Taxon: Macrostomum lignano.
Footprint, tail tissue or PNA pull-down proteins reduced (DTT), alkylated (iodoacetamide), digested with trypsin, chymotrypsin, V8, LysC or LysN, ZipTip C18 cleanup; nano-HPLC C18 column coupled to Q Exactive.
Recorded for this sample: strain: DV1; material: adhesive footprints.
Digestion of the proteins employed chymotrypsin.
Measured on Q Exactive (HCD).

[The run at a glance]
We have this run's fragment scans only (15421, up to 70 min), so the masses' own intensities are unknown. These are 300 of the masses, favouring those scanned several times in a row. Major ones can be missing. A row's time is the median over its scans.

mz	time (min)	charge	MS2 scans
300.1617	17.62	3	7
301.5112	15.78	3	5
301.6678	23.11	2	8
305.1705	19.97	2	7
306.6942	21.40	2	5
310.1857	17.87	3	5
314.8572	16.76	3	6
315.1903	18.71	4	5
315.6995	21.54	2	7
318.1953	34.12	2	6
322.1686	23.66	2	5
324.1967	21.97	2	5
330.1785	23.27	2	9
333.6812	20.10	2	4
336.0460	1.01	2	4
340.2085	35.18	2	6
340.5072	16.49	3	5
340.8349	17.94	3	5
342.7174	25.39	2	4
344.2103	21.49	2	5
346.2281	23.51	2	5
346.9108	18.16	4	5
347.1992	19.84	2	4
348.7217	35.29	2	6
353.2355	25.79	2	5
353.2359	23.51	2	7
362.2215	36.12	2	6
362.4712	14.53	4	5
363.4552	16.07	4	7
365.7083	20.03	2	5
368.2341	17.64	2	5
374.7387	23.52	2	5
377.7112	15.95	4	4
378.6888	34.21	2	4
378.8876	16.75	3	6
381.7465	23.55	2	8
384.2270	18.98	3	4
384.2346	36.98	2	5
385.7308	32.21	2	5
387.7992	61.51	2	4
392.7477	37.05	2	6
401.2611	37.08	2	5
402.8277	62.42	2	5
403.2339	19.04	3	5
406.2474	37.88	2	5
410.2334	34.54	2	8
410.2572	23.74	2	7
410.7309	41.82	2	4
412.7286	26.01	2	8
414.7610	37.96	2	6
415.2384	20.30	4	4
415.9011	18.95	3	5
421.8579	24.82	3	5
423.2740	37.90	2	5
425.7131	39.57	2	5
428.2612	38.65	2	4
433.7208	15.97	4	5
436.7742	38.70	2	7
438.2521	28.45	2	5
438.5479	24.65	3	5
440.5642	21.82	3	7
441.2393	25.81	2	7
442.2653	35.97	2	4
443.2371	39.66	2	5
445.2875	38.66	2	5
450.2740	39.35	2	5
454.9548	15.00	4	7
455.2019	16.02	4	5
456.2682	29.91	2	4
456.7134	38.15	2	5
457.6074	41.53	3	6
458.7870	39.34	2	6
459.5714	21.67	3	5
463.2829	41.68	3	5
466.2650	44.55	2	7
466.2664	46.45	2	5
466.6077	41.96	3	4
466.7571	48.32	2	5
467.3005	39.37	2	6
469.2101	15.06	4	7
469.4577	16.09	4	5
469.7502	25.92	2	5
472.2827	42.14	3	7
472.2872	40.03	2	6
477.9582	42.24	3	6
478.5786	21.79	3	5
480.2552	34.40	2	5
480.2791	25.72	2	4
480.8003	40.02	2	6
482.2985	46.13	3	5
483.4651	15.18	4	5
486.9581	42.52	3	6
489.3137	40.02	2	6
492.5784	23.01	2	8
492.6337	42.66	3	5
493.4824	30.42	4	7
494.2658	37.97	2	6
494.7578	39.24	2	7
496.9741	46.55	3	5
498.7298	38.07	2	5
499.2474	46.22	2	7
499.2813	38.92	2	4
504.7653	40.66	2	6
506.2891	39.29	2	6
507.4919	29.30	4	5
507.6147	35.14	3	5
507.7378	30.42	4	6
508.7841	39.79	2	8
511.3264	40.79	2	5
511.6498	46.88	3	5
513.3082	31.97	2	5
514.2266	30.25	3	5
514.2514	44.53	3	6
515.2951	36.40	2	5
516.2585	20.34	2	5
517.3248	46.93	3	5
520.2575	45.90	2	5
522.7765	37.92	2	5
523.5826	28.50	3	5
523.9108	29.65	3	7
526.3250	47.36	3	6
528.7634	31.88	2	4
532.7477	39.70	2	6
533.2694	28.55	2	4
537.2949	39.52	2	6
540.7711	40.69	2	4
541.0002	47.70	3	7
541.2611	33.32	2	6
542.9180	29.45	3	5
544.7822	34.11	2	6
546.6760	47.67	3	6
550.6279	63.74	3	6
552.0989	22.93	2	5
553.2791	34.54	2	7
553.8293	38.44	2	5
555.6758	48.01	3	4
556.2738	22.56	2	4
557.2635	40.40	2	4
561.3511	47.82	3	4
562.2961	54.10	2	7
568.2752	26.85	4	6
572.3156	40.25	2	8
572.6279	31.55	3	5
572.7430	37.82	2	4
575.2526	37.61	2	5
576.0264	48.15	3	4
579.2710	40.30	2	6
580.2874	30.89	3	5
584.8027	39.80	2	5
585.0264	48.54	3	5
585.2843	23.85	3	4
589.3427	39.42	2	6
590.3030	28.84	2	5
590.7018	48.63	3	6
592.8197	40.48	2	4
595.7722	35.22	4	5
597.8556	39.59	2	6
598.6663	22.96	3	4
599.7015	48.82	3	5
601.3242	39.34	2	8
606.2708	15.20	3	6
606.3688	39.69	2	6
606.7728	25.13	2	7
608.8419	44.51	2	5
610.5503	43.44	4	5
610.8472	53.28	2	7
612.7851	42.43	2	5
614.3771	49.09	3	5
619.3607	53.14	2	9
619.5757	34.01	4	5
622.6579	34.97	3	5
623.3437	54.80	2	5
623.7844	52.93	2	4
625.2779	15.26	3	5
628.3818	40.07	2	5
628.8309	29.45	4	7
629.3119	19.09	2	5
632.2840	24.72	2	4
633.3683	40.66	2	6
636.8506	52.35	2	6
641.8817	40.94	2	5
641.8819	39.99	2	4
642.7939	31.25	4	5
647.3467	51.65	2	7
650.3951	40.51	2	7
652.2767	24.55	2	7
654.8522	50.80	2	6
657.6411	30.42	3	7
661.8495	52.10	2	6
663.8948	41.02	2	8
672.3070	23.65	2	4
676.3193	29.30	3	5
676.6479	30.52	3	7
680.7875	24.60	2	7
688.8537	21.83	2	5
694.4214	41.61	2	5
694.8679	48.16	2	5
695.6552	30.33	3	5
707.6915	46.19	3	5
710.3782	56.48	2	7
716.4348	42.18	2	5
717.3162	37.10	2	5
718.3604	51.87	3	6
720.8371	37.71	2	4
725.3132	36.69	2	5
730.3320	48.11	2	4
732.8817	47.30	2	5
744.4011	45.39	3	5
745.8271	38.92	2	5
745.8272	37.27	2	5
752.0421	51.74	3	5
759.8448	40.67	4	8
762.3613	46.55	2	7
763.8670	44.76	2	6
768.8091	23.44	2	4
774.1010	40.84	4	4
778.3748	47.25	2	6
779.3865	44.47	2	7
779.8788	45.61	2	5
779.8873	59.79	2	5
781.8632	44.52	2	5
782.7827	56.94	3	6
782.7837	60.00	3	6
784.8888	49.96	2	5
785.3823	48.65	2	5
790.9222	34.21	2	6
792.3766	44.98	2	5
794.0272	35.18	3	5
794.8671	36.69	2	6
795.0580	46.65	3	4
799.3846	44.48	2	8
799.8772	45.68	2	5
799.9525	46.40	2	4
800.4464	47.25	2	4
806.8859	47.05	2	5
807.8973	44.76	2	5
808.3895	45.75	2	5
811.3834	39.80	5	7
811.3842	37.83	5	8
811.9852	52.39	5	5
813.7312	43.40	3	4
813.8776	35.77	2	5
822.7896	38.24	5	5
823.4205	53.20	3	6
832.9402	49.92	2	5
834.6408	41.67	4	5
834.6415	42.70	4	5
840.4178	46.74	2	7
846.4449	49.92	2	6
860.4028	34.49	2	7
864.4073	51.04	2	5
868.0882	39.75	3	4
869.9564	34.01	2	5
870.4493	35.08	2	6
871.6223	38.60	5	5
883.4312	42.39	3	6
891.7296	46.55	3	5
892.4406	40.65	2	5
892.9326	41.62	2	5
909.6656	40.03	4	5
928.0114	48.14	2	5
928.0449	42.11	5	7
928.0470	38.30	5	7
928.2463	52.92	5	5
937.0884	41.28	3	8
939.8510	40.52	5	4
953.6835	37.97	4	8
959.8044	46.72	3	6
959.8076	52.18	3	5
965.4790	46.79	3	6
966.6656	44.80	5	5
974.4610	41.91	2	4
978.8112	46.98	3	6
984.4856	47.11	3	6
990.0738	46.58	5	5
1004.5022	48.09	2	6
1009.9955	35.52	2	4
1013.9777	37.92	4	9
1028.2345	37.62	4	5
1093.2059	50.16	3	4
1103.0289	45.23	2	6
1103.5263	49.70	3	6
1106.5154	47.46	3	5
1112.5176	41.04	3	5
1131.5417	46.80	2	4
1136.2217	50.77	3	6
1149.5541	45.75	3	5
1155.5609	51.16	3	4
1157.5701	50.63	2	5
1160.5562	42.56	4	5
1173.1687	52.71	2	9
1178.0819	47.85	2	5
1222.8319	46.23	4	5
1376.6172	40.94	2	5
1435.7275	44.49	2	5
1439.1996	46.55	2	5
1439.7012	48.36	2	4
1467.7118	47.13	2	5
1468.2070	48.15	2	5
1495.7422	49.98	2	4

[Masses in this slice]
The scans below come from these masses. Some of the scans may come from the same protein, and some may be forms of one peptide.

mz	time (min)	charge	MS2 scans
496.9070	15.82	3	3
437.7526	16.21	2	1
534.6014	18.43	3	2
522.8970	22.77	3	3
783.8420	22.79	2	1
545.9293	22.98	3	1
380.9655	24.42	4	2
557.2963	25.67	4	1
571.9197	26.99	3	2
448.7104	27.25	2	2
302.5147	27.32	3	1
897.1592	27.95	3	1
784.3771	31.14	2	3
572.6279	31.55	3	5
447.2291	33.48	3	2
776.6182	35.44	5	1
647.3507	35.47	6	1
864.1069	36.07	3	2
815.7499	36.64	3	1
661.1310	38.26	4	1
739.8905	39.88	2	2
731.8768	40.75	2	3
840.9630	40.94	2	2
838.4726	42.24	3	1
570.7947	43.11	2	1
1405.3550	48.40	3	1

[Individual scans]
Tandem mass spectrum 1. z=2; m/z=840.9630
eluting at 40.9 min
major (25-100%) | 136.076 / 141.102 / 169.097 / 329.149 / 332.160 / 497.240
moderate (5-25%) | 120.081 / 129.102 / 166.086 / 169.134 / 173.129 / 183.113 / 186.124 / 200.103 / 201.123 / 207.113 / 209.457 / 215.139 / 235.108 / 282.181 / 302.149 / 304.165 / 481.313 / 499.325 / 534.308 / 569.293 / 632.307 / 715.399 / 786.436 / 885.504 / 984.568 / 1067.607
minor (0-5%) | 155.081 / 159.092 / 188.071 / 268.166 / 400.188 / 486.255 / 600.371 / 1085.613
Annotated peaks: 166.09 is y(1) +F, 329.15 is y(2) +Y, 400.19 is y(3) +A, 497.24 is y(4) +P, 499.33 is b(5), 600.37 is b(6) +T, 715.40 is b(7) +D, 786.44 is b(8) +A, 885.50 is b(9) +V, 984.57 is b(10) +V, 1085.61 is b(11) +T, 282.18 is b(3)-NH3, 481.31 is b(5)-H2O, 1067.61 is b(11)-H2O, 534.31 is b(11)-H2O^2+, 141.10 is internal-PA-CO, 169.10 is internal-PA, 173.13 is internal-TV-CO, 183.11 is internal-TV-H2O, 186.12 is internal-GK, 201.12 is internal-TV, 207.11 is internal-AY-CO, 235.11 is internal-AY, 268.17 is internal-VPA, 332.16 is internal-PAY, 120.08 is imm. F, 136.08 is imm. Y
Leading candidate: LGKTVTDAVVTVPAYF
Confidence: secure
Runners-up: n/a

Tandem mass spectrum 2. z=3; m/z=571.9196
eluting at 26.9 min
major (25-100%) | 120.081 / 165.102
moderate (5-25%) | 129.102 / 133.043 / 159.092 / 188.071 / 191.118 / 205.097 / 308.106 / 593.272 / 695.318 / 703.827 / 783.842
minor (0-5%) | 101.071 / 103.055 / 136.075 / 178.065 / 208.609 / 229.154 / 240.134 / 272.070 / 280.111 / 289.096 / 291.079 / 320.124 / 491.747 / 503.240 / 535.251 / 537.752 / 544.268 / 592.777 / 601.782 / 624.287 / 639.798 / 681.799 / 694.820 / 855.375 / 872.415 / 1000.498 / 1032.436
Annotated peaks: 205.10 is y(1) +W, 320.12 is y(2) +D, 535.25 is y(4) +KS, 503.24 is y(8)^2+, 639.80 is y(10)^2+ +C(cam)I, 703.83 is y(11)^2+ +Q, 783.84 is y(12)^2+ +C(cam), 308.11 is b(2) +FC(cam), 694.82 is y(11)-H2O^2+, 695.32 is y(11)-NH3^2+, 280.11 is a(2), 289.10 is internal-C(cam)Q, 101.07 is imm. Q, 120.08 is imm. F, 133.04 is imm. C(cam), 159.09 is imm. W
Leading candidate: FC(cam)QC(cam)IRGQEKSDW
Confidence: secure
Runners-up: n/a

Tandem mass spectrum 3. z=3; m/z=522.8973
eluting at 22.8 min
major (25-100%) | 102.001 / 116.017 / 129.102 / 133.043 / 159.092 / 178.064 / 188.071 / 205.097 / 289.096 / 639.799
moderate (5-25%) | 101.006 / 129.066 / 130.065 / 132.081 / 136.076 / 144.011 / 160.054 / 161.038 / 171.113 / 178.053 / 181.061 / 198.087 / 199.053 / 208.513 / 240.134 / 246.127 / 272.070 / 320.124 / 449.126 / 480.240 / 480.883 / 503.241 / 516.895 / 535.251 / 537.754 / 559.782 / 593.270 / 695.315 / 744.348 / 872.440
Against scan 2, the neutral mass is about 147.07 Da lighter. Shared peaks include scan 2's y(1), y(2), y(4), y(8)^2+ and y(10)^2+.
Annotated peaks: 205.10 is y(1) +W, 320.12 is y(2) +D, 535.25 is y(4) +KS, 503.24 is y(8)^2+, 559.78 is y(9)^2+ +I, 639.80 is y(10)^2+ +C(cam), 289.10 is b(2) +C(cam)Q, 449.13 is b(3) +C(cam), 695.32 is y(11)-NH3^2+, 272.07 is b(2)-NH3, 133.04 is a(1), 516.90 is precursor-H2O^3+, 159.09 is imm. W
Leading candidate: C(cam)QC(cam)IRGQEKSDW
Confidence: secure
Runners-up: n/a

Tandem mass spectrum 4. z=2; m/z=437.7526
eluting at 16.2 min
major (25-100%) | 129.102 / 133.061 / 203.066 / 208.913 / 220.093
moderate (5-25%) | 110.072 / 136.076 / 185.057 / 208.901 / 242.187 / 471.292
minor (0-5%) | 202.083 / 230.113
Annotated peaks: 133.06 is y(1) +N, 220.09 is y(2) +S, 242.19 is b(2) +IK, 471.29 is b(4) +QT, 202.08 is y(2)-H2O, 203.07 is y(2)-NH3, 230.11 is internal-QT
Leading candidate: IKQTIASN
Confidence: probable
Runners-up: n/a

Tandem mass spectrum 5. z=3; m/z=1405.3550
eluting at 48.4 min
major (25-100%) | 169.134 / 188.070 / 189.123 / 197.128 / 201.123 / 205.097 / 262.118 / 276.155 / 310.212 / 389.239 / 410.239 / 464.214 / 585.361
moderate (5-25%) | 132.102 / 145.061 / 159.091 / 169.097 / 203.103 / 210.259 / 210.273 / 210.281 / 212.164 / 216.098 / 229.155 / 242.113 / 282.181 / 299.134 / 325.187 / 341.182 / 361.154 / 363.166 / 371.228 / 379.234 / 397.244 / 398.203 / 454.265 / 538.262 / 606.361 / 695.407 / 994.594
Annotated peaks: nothing assigned
Leading candidate: no reliable match

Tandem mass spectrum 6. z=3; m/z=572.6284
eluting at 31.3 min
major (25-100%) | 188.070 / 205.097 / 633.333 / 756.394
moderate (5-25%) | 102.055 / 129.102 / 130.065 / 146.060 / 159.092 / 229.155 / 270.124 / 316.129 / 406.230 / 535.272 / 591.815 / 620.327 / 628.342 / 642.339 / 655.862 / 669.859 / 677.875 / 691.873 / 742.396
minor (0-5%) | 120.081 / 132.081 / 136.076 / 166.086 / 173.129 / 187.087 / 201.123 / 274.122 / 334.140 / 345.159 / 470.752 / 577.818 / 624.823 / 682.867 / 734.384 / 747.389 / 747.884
Annotated peaks: 205.10 is y(1) +W, 334.14 is y(2) +E, 406.23 is b(7)^2+, 470.75 is b(8)^2+ +E, 535.27 is b(9)^2+ +E, 591.82 is b(10)^2+ +L, 642.34 is b(11)^2+ +T, 691.87 is b(12)^2+ +V, 756.39 is b(13)^2+ +E, 187.09 is y(1)-H2O, 316.13 is y(2)-H2O, 633.33 is b(11)-H2O^2+, 682.87 is b(12)-H2O^2+, 747.39 is b(13)-H2O^2+, 747.88 is b(13)-NH3^2+, 173.13 is internal-TV-CO, 201.12 is internal-TV, 102.06 is imm. E, 159.09 is imm. W
Leading candidate: TGKRRPDEELTVEW
Confidence: secure
Runners-up: n/a

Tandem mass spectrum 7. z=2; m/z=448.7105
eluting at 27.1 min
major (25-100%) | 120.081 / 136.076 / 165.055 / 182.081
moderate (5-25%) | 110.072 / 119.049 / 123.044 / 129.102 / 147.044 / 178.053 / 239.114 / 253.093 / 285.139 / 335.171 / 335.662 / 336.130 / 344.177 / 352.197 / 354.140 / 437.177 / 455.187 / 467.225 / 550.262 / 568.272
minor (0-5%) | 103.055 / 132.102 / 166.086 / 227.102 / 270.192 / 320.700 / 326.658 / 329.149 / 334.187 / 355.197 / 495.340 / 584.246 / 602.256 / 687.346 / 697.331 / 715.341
Annotated peaks: 182.08 is y(1) +Y, 329.15 is y(2) +F, 352.20 is b(3) +ITH, 467.23 is b(4) +D, 568.27 is b(5) +T, 715.34 is b(6) +F, 334.19 is b(3)-H2O, 550.26 is b(5)-H2O, 697.33 is b(6)-H2O, 687.35 is a(6), 239.11 is internal-TH, 253.09 is internal-HD, 336.13 is internal-THD-H2O, 354.14 is internal-THD, 455.19 is internal-THDT, 110.07 is imm. H, 120.08 is imm. F, 136.08 is imm. Y
Leading candidate: ITHDTFY
Confidence: uncertain
Runners-up: n/a

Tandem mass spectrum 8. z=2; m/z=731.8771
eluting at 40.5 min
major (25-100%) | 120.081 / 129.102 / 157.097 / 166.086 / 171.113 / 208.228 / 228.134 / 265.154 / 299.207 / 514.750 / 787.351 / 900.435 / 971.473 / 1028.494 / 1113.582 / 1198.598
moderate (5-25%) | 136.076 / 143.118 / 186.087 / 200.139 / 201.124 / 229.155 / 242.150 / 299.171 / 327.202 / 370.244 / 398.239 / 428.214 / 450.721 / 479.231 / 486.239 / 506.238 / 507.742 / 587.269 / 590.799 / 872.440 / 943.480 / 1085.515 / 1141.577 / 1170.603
Annotated peaks: 166.09 is y(1) +F, 265.15 is y(2) +V, 587.27 is b(5), 787.35 is b(7) +AE, 900.44 is b(8) +L, 450.72 is b(8)^2+, 971.47 is b(9) +A, 486.24 is b(9)^2+, 1028.49 is b(10) +G, 514.75 is b(10)^2+, 1141.58 is b(11) +L, 1198.60 is b(12) +G, 506.24 is b(10)-NH3^2+, 590.80 is b(12)-H2O^2+, 872.44 is a(8), 943.48 is a(9), 1113.58 is a(11), 1170.60 is a(12), 129.10 is internal-GV-CO, 143.12 is internal-GL-CO, 157.10 is internal-GV, 171.11 is internal-GL, 186.09 is internal-NA, 228.13 is internal-GLG, 242.15 is internal-LAG, 299.17 is internal-AGLG, 327.20 is internal-GLGV, 428.21 is internal-NAEL, 120.08 is imm. F
Leading candidate: GC(cam)RVNAELAGLGVF
Confidence: secure
Runners-up: n/a

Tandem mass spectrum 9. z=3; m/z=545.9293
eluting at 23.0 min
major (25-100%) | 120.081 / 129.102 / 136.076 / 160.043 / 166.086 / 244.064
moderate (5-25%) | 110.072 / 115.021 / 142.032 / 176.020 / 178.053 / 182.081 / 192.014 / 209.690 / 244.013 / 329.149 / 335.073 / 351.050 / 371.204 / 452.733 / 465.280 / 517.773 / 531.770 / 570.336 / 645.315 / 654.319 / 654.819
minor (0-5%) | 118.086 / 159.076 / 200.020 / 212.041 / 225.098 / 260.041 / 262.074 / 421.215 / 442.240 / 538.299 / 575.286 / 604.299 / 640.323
Annotated peaks: 166.09 is y(1) +F, 329.15 is y(2) +Y, 371.20 is b(3) +VRD, 442.24 is b(4) +A, 570.34 is b(5) +K, 531.77 is b(9)^2+, 575.29 is b(10)^2+ +S, 654.32 is b(12)^2+ +GT, 120.08 is b(2)-NH3^2+, 645.32 is b(12)-H2O^2+, 159.08 is internal-GT, 225.10 is internal-HS, 110.07 is imm. H, 136.08 is imm. Y, 654.82 is b(12)^2+ iso1
Leading candidate: VRDAKPEEHSGTYF
Confidence: secure
Runners-up: n/a

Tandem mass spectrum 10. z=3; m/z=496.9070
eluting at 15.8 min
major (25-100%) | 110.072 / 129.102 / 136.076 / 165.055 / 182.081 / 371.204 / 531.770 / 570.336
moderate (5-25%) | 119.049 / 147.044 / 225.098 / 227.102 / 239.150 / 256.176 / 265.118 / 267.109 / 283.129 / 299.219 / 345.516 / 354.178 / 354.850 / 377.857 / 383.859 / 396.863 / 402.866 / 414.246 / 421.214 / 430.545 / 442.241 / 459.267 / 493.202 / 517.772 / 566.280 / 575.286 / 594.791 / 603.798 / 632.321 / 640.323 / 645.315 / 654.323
Compared with scan 9, this peptide measures about 147.07 Da lighter. The peaks in common include that scan's b(3), b(4), b(5), b(9)^2+, b(10)^2+ and b(12)^2+. Shifted by that mass: that scan's y(2) to 182.08 (y(1) here).
Annotated peaks: 182.08 is y(1) +Y, 283.13 is y(2) +T, 256.18 is b(2) +VR, 371.20 is b(3) +D, 442.24 is b(4) +A, 570.34 is b(5) +K, 531.77 is b(9)^2+, 575.29 is b(10)^2+ +S, 603.80 is b(11)^2+ +G, 654.32 is b(12)^2+ +T, 265.12 is y(2)-H2O, 239.15 is b(2)-NH3, 354.18 is b(3)-NH3, 566.28 is b(10)-H2O^2+, 594.79 is b(11)-H2O^2+, 645.32 is b(12)-H2O^2+, 414.25 is a(4), 225.10 is internal-HS, 227.10 is internal-PE, 267.11 is internal-EH, 493.20 is internal-PEEH, 110.07 is imm. H, 136.08 is imm. Y
Leading candidate: VRDAKPEEHSGTY
Confidence: secure
Runners-up: n/a

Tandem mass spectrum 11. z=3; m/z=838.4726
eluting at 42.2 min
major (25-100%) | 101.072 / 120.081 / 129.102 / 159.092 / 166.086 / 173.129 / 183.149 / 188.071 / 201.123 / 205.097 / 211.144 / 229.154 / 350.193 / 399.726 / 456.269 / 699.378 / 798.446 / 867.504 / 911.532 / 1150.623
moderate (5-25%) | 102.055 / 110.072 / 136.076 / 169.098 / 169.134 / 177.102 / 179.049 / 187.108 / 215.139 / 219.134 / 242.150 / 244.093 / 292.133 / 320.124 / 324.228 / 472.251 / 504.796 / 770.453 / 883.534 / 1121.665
Annotated peaks: 219.13 is y(2) +TV, 867.50 is y(7), 1150.62 is y(10) +PAD, 472.25 is b(4), 699.38 is b(6) +VQ, 350.19 is b(6)^2+, 798.45 is b(7) +V, 399.73 is b(7)^2+, 911.53 is b(8) +L, 456.27 is b(8)^2+, 504.80 is b(9)^2+ +P, 1121.67 is b(10) +L, 201.12 is y(2)-H2O, 770.45 is a(7), 883.53 is a(8), 324.23 is internal-LPL, 101.07 is imm. Q, 102.06 is imm. E, 110.07 is imm. H
Leading candidate: RSIDVQVLPLLEPADHREIITV
Confidence: probable
Runners-up: n/a

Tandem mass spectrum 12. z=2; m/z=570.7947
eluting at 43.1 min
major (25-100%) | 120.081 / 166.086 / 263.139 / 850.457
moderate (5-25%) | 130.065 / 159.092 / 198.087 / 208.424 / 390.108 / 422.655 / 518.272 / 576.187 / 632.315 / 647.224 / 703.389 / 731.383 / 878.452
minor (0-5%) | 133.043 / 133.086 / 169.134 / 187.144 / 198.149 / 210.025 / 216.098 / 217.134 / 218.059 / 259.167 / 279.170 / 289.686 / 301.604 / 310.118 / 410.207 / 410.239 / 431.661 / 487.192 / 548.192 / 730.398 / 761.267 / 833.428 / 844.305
Annotated peaks: 166.09 is y(1) +F, 263.14 is y(2) +P, 410.21 is y(3) +F, 518.27 is b(4), 632.32 is b(5) +N, 731.38 is b(6) +V, 878.45 is b(7) +F, 703.39 is a(6), 850.46 is a(7), 120.08 is imm. F
Leading candidate: RFVDNVFPF
Confidence: probable
Runners-up: n/a

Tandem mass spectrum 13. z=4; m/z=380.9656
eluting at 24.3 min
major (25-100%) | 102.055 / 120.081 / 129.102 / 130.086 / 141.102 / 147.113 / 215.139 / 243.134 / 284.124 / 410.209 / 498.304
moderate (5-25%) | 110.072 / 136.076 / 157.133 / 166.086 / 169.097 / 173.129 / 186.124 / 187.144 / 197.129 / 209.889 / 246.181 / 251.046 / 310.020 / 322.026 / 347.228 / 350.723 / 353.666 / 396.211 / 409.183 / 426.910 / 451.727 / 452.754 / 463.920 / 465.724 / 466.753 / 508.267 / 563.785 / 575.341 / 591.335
Annotated peaks: 147.11 is y(1) +K, 246.18 is y(2) +V, 347.23 is y(3) +T, 498.30 is y(8)^2+, 591.34 is y(10)^2+ +AD, 426.91 is y(11)^3+ +P, 243.13 is b(2) +LE, 410.21 is b(7)^2+, 129.10 is y(1)-H2O, 130.09 is y(1)-NH3, 465.72 is b(8)-H2O^2+, 215.14 is a(2), 141.10 is internal-PA-CO, 169.10 is internal-PA, 284.12 is internal-PAD, 102.06 is imm. E, 110.07 is imm. H
Leading candidate: LEPADHREIITVK
Confidence: secure
Runners-up: n/a

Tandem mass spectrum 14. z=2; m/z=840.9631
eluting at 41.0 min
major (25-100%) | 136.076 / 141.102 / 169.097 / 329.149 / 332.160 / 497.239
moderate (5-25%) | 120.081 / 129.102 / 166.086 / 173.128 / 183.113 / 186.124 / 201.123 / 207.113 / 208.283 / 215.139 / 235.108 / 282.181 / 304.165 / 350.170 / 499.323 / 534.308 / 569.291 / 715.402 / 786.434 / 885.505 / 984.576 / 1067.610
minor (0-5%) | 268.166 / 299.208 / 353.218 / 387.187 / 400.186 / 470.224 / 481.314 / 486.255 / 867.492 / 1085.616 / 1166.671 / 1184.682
Same precursor as scan 1 and at about the same time. Shared peaks include scan 1's b(8), b(9), b(10), b(11), y(1), y(2), y(3) and y(4).
Annotated peaks: 166.09 is y(1) +F, 329.15 is y(2) +Y, 400.19 is y(3) +A, 497.24 is y(4) +P, 299.21 is b(3) +LGK, 499.32 is b(5) +TV, 715.40 is b(7) +TD, 786.43 is b(8) +A, 885.51 is b(9) +V, 984.58 is b(10) +V, 1085.62 is b(11) +T, 1184.68 is b(12) +V, 282.18 is b(3)-NH3, 481.31 is b(5)-H2O, 867.49 is b(9)-H2O, 1067.61 is b(11)-H2O, 534.31 is b(11)-H2O^2+, 1166.67 is b(12)-H2O, 141.10 is internal-PA-CO, 169.10 is internal-PA, 173.13 is internal-TV-CO, 183.11 is internal-TV-H2O, 186.12 is internal-GK, 201.12 is internal-TV, 207.11 is internal-AY-CO, 235.11 is internal-AY, 268.17 is internal-VPA, 332.16 is internal-PAY, 387.19 is internal-VTDA, 120.08 is imm. F, 136.08 is imm. Y
Leading candidate: LGKTVTDAVVTVPAYF
Confidence: secure
Runners-up: n/a

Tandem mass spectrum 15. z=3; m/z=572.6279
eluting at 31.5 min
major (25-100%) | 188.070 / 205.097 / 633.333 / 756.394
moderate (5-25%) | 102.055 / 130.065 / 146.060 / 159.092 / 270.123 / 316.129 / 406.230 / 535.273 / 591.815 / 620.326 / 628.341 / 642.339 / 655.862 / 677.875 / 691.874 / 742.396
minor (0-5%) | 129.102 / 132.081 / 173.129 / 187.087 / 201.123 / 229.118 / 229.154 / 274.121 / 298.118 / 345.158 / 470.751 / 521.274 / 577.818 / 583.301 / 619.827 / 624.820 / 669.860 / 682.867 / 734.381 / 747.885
The same precursor as scan 6 and at about the same time. The peaks in common include that scan's b(7)^2+, b(8)^2+, b(9)^2+, b(10)^2+, b(11)^2+, b(12)^2+, b(13)^2+ and y(1).
Annotated peaks: 205.10 is y(1) +W, 406.23 is b(7)^2+, 470.75 is b(8)^2+ +E, 535.27 is b(9)^2+ +E, 591.82 is b(10)^2+ +L, 642.34 is b(11)^2+ +T, 691.87 is b(12)^2+ +V, 756.39 is b(13)^2+ +E, 187.09 is y(1)-H2O, 316.13 is y(2)-H2O, 583.30 is b(10)-NH3^2+, 633.33 is b(11)-H2O^2+, 682.87 is b(12)-H2O^2+, 747.89 is b(13)-NH3^2+, 173.13 is internal-TV-CO, 201.12 is internal-TV, 229.12 is internal-VE, 102.06 is imm. E, 159.09 is imm. W
Leading candidate: TGKRRPDEELTVEW
Confidence: secure
Runners-up: n/a

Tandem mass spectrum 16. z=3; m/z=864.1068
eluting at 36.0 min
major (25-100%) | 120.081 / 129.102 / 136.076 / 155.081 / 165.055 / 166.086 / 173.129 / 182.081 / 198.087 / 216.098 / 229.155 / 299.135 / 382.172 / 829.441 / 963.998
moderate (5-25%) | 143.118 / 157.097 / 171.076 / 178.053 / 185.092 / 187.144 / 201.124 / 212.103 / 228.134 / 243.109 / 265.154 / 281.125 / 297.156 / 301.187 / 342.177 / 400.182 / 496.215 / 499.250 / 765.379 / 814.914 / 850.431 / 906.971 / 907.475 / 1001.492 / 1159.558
Annotated peaks: 166.09 is y(1) +F, 265.15 is y(2) +V, 829.44 is b(7), 1001.49 is b(9) +GD, 1159.56 is b(11) +SA, 765.38 is b(14)^2+ +KNQ, 814.91 is b(15)^2+ +V, 850.43 is b(16)^2+ +A, 906.97 is b(17)^2+ +L, 964.00 is b(18)^2+ +N, 281.13 is internal-NPS-H2O, 299.14 is internal-NPS, 342.18 is internal-NQV, 400.18 is internal-PSNT, 499.25 is internal-PSNTV, 120.08 is imm. F, 907.48 is b(17)^2+ iso1
Leading candidate: TDTERLIGDSAKNQVALNPSNTVF
Confidence: probable
Runners-up: n/a

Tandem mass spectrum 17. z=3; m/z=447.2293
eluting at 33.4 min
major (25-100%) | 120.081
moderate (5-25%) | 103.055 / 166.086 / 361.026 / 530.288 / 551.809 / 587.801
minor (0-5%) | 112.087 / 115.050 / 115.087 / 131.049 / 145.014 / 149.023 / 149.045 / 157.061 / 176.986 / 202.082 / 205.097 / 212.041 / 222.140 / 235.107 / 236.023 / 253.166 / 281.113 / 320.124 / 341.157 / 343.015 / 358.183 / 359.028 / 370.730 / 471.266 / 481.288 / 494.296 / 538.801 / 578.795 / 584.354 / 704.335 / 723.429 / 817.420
Annotated peaks: 166.09 is y(1) +F, 281.11 is y(2) +D, 202.08 is b(2) +SN, 358.18 is b(3) +R, 471.27 is b(4) +I, 584.35 is b(5) +I, 370.73 is b(6)^2+ +R, 530.29 is b(9)^2+ +FGD, 587.80 is b(10)^2+ +D, 341.16 is b(3)-NH3, 723.43 is b(6)-NH3, 578.80 is b(10)-H2O^2+, 205.10 is internal-FG, 320.12 is internal-FGD, 112.09 is imm. R-NH3, 120.08 is imm. F
Leading candidate: SNRIIRFGDDF
Confidence: secure
Runners-up: n/a

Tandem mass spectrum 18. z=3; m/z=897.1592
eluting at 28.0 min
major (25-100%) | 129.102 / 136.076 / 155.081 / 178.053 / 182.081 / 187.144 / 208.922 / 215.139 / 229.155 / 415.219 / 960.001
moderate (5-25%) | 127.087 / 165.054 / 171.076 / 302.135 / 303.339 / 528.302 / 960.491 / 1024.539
Annotated peaks: nothing assigned
Leading candidate: none found

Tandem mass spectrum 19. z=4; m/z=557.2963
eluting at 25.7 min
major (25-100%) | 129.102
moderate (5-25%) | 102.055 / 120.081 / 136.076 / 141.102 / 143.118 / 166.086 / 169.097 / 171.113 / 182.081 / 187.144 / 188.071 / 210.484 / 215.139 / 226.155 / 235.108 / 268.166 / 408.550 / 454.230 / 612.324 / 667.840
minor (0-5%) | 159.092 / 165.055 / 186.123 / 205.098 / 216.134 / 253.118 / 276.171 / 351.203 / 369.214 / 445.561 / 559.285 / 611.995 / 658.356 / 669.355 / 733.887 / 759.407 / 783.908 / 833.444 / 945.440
Annotated peaks: 182.08 is y(1) +Y, 454.23 is y(4) +KSG, 669.36 is y(6) +SK, 612.32 is y(12)^2+, 408.55 is y(12)^3+, 783.91 is y(15)^2+ +TIE, 833.44 is y(16)^2+ +V, 612.00 is y(18)^3+ +PA, 559.29 is b(5), 658.36 is b(6) +V, 759.41 is b(7) +T, 667.84 is y(13)-H2O^2+, 733.89 is b(14)-H2O^2+, 235.11 is a(2), 268.17 is internal-PAV, 369.21 is internal-PAVT, 102.06 is imm. E, 120.08 is imm. F, 136.08 is imm. Y
Leading candidate: DFKPAVTIEPKGNSASKKSGY at M+2
Confidence: probable
Runners-up: n/a

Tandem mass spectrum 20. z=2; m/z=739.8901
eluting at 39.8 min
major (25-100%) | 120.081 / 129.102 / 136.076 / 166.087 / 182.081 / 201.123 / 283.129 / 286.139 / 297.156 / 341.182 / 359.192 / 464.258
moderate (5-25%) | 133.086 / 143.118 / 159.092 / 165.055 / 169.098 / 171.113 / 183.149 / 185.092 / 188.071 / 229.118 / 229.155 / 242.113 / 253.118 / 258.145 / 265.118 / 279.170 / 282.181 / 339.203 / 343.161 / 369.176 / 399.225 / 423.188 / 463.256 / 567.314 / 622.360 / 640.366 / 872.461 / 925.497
Annotated peaks: 182.08 is y(1) +Y, 283.13 is y(2) +T, 258.15 is b(2) +(ac)-SK, 359.19 is b(3) +T, 640.37 is b(6) +PAI, 925.50 is b(9) +GID, 463.26 is b(9)^2+, 265.12 is y(2)-H2O, 423.19 is y(4)-H2O, 341.18 is b(3)-H2O, 622.36 is b(6)-H2O, 282.18 is internal-PAI, 286.14 is internal-GID, 339.20 is internal-PAIG, 399.23 is internal-IGID, 567.31 is internal-PAIGID, 136.08 is imm. Y
Leading candidate: (ac)-SKTPAIGIDLGTTY
Confidence: probable
Runners-up: n/a

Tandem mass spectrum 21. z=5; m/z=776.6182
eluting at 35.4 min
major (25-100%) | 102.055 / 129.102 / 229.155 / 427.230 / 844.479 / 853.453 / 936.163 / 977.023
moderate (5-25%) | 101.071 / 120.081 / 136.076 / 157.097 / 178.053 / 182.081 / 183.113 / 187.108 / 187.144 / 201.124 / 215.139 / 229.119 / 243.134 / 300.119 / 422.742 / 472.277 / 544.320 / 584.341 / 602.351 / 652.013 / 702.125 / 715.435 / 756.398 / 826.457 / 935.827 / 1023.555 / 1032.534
Annotated peaks: 544.32 is y(4), 756.40 is y(6) +PD, 853.45 is y(7) +P, 427.23 is y(7)^2+, 1023.56 is y(9) +GI, 935.83 is y(25)^3+, 602.35 is b(6), 715.44 is b(7) +L, 844.48 is b(8) +E, 422.74 is b(8)^2+, 472.28 is b(9)^2+ +V, 584.34 is b(6)-H2O, 187.14 is internal-TI-CO, 201.12 is internal-EV-CO, 215.14 is internal-TI, 229.12 is internal-EV, 243.13 is internal-LE, 300.12 is internal-PSD, 101.07 is imm. Q, 102.06 is imm. E, 936.16 is y(25)^3+ iso1
Leading candidate: TGKTITLEVEPSDTIDNVKAKIQDKEGIPPDQQRL at M+2
Confidence: probable
Runners-up: n/a

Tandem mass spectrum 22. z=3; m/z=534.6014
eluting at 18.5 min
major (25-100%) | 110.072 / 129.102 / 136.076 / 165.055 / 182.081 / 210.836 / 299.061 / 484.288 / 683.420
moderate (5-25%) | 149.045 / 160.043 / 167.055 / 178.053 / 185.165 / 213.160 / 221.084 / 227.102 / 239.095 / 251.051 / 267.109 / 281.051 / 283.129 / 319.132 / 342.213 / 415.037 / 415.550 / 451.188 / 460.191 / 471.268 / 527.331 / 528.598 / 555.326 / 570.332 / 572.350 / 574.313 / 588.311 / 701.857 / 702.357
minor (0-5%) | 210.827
Against scan 10, the neutral mass is about 113.08 Da heavier. Shared peaks include scan 10's y(1) and y(2). Moved by the same mass, divided by the ion's charge: that scan's b(3) to 484.29 (b(4) here), b(4) to 555.33 (b(5) here), b(5) to 683.42 (b(6) here), b(9)^2+ to 588.31 (b(10)^2+ here).
Annotated peaks: 182.08 is y(1) +Y, 283.13 is y(2) +T, 460.19 is y(8)^2+, 213.16 is b(2) +LV, 484.29 is b(4) +RD, 555.33 is b(5) +A, 683.42 is b(6) +K, 342.21 is b(6)^2+, 588.31 is b(10)^2+, 451.19 is y(8)-H2O^2+, 701.86 is b(13)-H2O^2+, 185.17 is a(2), 527.33 is a(5), 528.60 is precursor-H2O^3+, 227.10 is internal-PE, 267.11 is internal-EH, 471.27 is internal-RDAK, 110.07 is imm. H, 136.08 is imm. Y, 702.36 is b(13)-H2O^2+ iso1
Leading candidate: LVRDAKPEEHSGTY
Confidence: secure
Runners-up: n/a

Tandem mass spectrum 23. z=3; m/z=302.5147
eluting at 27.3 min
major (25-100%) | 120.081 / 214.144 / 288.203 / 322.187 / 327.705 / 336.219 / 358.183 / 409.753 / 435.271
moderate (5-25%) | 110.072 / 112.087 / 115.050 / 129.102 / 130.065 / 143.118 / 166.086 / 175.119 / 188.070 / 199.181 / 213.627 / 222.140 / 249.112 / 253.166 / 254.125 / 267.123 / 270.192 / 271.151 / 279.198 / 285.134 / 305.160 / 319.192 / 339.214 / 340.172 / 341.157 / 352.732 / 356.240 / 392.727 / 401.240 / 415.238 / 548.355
Annotated peaks: 166.09 is y(1) +F, 322.19 is y(2) +R, 435.27 is y(3) +I, 548.36 is y(4) +I, 352.73 is y(5)^2+ +R, 409.75 is y(6)^2+ +N, 358.18 is b(3) +SNR, 305.16 is y(2)-NH3, 401.24 is y(6)-NH3^2+, 340.17 is b(3)-H2O, 341.16 is b(3)-NH3, 112.09 is imm. R-NH3, 120.08 is imm. F
Leading candidate: SNRIIRF
Confidence: secure
Runners-up: n/a

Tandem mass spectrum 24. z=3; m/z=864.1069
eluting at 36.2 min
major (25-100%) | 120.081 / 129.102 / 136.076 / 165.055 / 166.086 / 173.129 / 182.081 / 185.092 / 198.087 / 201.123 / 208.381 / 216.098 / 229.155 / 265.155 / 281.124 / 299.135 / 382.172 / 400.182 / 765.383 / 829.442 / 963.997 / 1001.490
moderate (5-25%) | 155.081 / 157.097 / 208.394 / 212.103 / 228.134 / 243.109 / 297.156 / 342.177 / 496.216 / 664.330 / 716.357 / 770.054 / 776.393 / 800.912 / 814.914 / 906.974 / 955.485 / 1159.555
Same precursor as scan 16 and at about the same time. Shared peaks include scan 16's b(9), b(11), b(14)^2+, b(15)^2+, b(17)^2+, b(18)^2+, y(1) and y(2).
Annotated peaks: 166.09 is y(1) +F, 265.16 is y(2) +V, 664.33 is y(6), 716.36 is b(6), 829.44 is b(7) +I, 1001.49 is b(9) +GD, 1159.56 is b(11) +SA, 765.38 is b(14)^2+ +KNQ, 814.91 is b(15)^2+ +V, 906.97 is b(17)^2+ +AL, 964.00 is b(18)^2+ +N, 955.49 is b(18)-NH3^2+, 281.12 is internal-NPS-H2O, 299.14 is internal-NPS, 342.18 is internal-NQV, 400.18 is internal-PSNT, 120.08 is imm. F
Leading candidate: TDTERLIGDSAKNQVALNPSNTVF
Confidence: probable
Runners-up: n/a

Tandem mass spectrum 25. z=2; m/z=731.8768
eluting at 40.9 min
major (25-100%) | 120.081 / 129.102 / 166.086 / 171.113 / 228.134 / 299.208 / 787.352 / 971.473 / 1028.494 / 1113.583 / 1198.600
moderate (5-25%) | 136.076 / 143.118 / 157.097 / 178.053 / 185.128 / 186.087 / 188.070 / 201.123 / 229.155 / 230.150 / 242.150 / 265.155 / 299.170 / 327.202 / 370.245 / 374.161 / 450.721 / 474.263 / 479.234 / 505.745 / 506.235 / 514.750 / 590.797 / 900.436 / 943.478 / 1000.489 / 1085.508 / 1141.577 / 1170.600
The same precursor as scan 8 and at about the same time. Shared peaks include that scan's b(8)^2+, b(9), b(10), b(10)^2+, b(11), b(12), y(1) and y(2).
Annotated peaks: 166.09 is y(1) +F, 265.16 is y(2) +V, 374.16 is b(3) +GC(cam)R, 787.35 is b(7), 900.44 is b(8) +L, 450.72 is b(8)^2+, 971.47 is b(9) +A, 1028.49 is b(10) +G, 514.75 is b(10)^2+, 1141.58 is b(11) +L, 1198.60 is b(12) +G, 505.75 is b(10)-H2O^2+, 506.24 is b(10)-NH3^2+, 590.80 is b(12)-H2O^2+, 943.48 is a(9), 1113.58 is a(11), 1170.60 is a(12), 129.10 is internal-GV-CO, 143.12 is internal-GL-CO, 157.10 is internal-GV, 171.11 is internal-GL, 185.13 is internal-LA, 186.09 is internal-NA, 228.13 is internal-GLG, 242.15 is internal-LAG, 299.17 is internal-AGLG, 327.20 is internal-GLGV, 120.08 is imm. F
Leading candidate: GC(cam)RVNAELAGLGVF
Confidence: secure
Runners-up: n/a

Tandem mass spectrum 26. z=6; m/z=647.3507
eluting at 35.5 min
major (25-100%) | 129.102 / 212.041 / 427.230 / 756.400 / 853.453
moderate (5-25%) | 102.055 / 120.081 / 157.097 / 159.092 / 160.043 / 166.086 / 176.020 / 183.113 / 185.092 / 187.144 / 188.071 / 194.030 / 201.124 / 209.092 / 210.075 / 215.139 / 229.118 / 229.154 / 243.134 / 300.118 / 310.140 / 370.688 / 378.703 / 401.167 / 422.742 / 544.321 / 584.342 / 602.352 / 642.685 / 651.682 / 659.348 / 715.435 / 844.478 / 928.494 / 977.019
Annotated peaks: 544.32 is y(4), 659.35 is y(5) +D, 756.40 is y(6) +P, 378.70 is y(6)^2+, 853.45 is y(7) +P, 427.23 is y(7)^2+, 602.35 is b(6), 715.44 is b(7) +L, 844.48 is b(8) +E, 422.74 is b(8)^2+, 584.34 is b(6)-H2O, 157.10 is internal-PS-CO, 185.09 is internal-PS, 187.14 is internal-TI-CO, 201.12 is internal-EV-CO, 215.14 is internal-TI, 229.12 is internal-EV, 243.13 is internal-LE, 300.12 is internal-PSD, 310.14 is internal-PPD, 401.17 is internal-PSDT, 102.06 is imm. E
Leading candidate: TGKTITLEVEPSDTIDNVKAKIQDKEGIPPDQQRL at M+2
Confidence: uncertain
Runners-up: n/a

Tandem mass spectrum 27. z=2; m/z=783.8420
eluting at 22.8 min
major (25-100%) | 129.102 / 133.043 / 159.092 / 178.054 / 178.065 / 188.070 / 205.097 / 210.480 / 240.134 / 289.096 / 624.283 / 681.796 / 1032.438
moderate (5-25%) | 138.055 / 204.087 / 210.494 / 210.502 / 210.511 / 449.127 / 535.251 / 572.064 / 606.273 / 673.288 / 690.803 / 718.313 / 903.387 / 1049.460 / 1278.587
The same neutral mass as scan 3, at another charge and at about the same time. Recurring here: that scan's b(2), b(3), y(1) and y(4).
Annotated peaks: 205.10 is y(1) +W, 535.25 is y(4) +KSD, 1278.59 is y(10), 289.10 is b(2) +C(cam)Q, 449.13 is b(3) +C(cam), 718.31 is b(5) +IR, 903.39 is b(7) +GQ, 1032.44 is b(8) +E, 624.28 is b(10)^2+ +KS, 681.80 is b(11)^2+ +D, 673.29 is b(11)-NH3^2+, 133.04 is a(1), 159.09 is imm. W
Leading candidate: C(cam)QC(cam)IRGQEKSDW
Confidence: secure
Runners-up: n/a

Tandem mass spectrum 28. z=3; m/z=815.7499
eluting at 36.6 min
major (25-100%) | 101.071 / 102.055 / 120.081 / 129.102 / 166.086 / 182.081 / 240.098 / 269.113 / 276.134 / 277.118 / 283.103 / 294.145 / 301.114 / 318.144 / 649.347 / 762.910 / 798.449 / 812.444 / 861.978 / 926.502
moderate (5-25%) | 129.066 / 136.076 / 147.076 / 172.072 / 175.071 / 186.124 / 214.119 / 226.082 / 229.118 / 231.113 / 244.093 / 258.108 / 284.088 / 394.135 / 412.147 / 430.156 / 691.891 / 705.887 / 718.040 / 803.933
Annotated peaks: 166.09 is y(1) +F, 294.15 is y(2) +Q, 649.35 is b(12)^2+, 705.89 is b(13)^2+ +I, 762.91 is b(14)^2+ +N, 812.44 is b(15)^2+ +V, 861.98 is b(16)^2+ +V, 926.50 is b(17)^2+ +E, 276.13 is y(2)-H2O, 277.12 is y(2)-NH3, 803.93 is b(15)-NH3^2+, 172.07 is internal-GN, 186.12 is internal-NV-CO, 214.12 is internal-NV, 226.08 is internal-NE-H2O, 229.12 is internal-VE, 240.10 is internal-EQ-H2O, 244.09 is internal-NE, 258.11 is internal-EQ, 283.10 is internal-EGN-H2O, 301.11 is internal-EGN, 430.16 is internal-EGNE, 101.07 is imm. Q, 102.06 is imm. E, 120.08 is imm. F
Leading candidate: KSGIQVRLGEDNINVVEGNEQF
Confidence: probable
Runners-up: n/a

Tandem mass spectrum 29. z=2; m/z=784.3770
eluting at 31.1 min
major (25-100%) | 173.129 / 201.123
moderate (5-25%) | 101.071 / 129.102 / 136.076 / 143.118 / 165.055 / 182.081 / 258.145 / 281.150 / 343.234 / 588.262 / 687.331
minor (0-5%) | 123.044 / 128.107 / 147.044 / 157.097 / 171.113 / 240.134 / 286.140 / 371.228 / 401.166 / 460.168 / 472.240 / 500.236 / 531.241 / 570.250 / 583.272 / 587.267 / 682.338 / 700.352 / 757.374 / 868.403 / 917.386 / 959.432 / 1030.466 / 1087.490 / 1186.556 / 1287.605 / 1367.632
Annotated peaks: 182.08 is y(1) +Y, 281.15 is y(2) +V, 868.40 is y(8), 1367.63 is y(13), 201.12 is b(2) +TV, 258.15 is b(3) +G, 371.23 is b(4) +I, 700.35 is b(7) +DDV, 1287.61 is b(13), 240.13 is b(3)-H2O, 583.27 is b(6)-H2O, 682.34 is b(7)-H2O, 173.13 is a(2), 343.23 is a(4), 129.10 is internal-VG-CO, 143.12 is internal-GI-CO, 157.10 is internal-VG, 171.11 is internal-GI, 286.14 is internal-GID, 401.17 is internal-GIDD, 472.24 is internal-DVKE, 136.08 is imm. Y
Leading candidate: TVGIDDVKESDAGVY
Confidence: probable
Runners-up: n/a

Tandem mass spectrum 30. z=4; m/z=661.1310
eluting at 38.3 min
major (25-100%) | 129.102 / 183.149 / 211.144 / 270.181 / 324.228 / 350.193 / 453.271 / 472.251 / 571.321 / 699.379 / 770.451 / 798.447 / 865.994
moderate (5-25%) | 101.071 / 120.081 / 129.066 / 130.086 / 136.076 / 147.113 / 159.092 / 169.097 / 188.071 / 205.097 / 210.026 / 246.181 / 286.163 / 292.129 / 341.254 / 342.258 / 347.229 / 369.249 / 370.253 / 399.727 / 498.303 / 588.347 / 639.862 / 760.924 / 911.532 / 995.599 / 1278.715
Compared with scan 11, this peptide measures about 128.10 Da heavier. The peaks in common include that scan's b(4), b(6), b(6)^2+, b(7), b(7)^2+ and b(8). Shifted by that mass: that scan's y(2) to 347.23 (y(3) here), y(7) to 995.60 (y(8) here), y(10) to 1278.72 (y(11) here).
Annotated peaks: 147.11 is y(1) +K, 246.18 is y(2) +V, 347.23 is y(3) +T, 995.60 is y(8), 498.30 is y(8)^2+, 1278.72 is y(11) +PAD, 639.86 is y(11)^2+, 760.92 is y(13)^2+ +LE, 865.99 is y(15)^2+ +PL, 472.25 is b(4), 571.32 is b(5) +V, 286.16 is b(5)^2+, 699.38 is b(6) +Q, 350.19 is b(6)^2+, 798.45 is b(7) +V, 399.73 is b(7)^2+, 911.53 is b(8) +L, 129.10 is y(1)-H2O, 130.09 is y(1)-NH3, 770.45 is a(7), 169.10 is internal-PA, 183.15 is internal-LP-CO, 211.14 is internal-LP, 324.23 is internal-LPL, 453.27 is internal-PLLE, 101.07 is imm. Q
Leading candidate: RSIDVQVLPLLEPADHREIITVK
Confidence: secure
Runners-up: n/a

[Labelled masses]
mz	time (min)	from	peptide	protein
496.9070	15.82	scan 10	VRDAKPEEHSGTY	Ig-like domain-containing protein (A0A1I8I158)
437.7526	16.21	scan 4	IKQTIASN	PRSS1 of Bos taurus, a contaminant
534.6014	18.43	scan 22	LVRDAKPEEHSGTY	Ig-like domain-containing protein (A0A1I8I158)
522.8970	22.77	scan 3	C(cam)QC(cam)IRGQEKSDW	Ig-like domain-containing protein (A0A1I8I158)
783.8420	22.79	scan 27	C(cam)QC(cam)IRGQEKSDW	Ig-like domain-containing protein (A0A1I8I158)
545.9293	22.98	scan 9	VRDAKPEEHSGTYF	Ig-like domain-containing protein (A0A1I8I158)
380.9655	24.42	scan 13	LEPADHREIITVK	Ig-like domain-containing protein (A0A1I8I158)
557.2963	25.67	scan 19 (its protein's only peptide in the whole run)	DFKPAVTIEPKGNSASKKSGY at M+2	VWFD domain-containing protein (A0A267DGG5) (rests on one peptide)
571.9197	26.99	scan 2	FC(cam)QC(cam)IRGQEKSDW	Ig-like domain-containing protein (A0A1I8I158)
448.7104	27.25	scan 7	ITHDTFY (uncertain)	Ig-like domain-containing protein (A0A1I8I158), if the peptide is right
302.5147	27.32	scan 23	SNRIIRF	Ig-like domain-containing protein (A0A1I8I158)
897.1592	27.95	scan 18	unlabelled	-
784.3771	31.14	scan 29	TVGIDDVKESDAGVY	Ig-like domain-containing protein (A0A1I8I158)
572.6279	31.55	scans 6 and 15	TGKRRPDEELTVEW	Ig-like domain-containing protein (A0A1I8I158)
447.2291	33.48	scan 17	SNRIIRFGDDF	Ig-like domain-containing protein (A0A1I8I158)
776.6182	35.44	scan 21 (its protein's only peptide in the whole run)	TGKTITLEVEPSDTIDNVKAKIQDKEGIPPDQQRL at M+2	Ubiquitin-like domain-containing protein (A0A267GWY9) (rests on one peptide)
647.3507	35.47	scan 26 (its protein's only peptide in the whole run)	TGKTITLEVEPSDTIDNVKAKIQDKEGIPPDQQRL at M+2 (uncertain)	Ubiquitin-like domain-containing protein (A0A267GWY9), if the peptide is right (rests on one peptide)
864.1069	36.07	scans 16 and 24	TDTERLIGDSAKNQVALNPSNTVF	Heat shock cognate 71 kDa protein (A0A1I8I9V9)
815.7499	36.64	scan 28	KSGIQVRLGEDNINVVEGNEQF	PRSS1 of Bos taurus, a contaminant
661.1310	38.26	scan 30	RSIDVQVLPLLEPADHREIITVK	Ig-like domain-containing protein (A0A1I8I158)
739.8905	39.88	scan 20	(ac)-SKTPAIGIDLGTTY	Heat shock cognate 71 kDa protein (A0A1I8I9V9)
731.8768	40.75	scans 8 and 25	GC(cam)RVNAELAGLGVF	Ig-like domain-containing protein (A0A1I8I158)
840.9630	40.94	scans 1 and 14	LGKTVTDAVVTVPAYF	Heat shock cognate 71 kDa protein (A0A1I8I9V9)
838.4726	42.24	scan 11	RSIDVQVLPLLEPADHREIITV	Ig-like domain-containing protein (A0A1I8I158)
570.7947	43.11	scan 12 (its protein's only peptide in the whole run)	RFVDNVFPF	Inorganic pyrophosphatase (A0A1I8G0H3) (rests on one peptide)
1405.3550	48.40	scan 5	unlabelled	-

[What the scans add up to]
- Scans 1, 14, 16, 20 and 24: 3 peptides of Heat shock cognate 71 kDa protein (A0A1I8I9V9). These scans cover residues 2-15, 45-68 and 135-150 of its 659 residues.
- Scans 2, 3, 6, 8, 9, 10, 11, 13, 15, 17, 22, 23, 25, 27, 29 and 30: 13 peptides of Ig-like domain-containing protein (A0A1I8I158). These scans cover residues 463-473, 480-493, 516-565, 573-586 and 619-633 of its 1248 residues. Scan 7 may belong here too.
- Scans 4 and 28: 2 peptides of Serine protease 1 (PRSS1, P00760, Bos taurus), a common contaminant. These scans cover residues 66-87 and 239-246 of its 246 residues.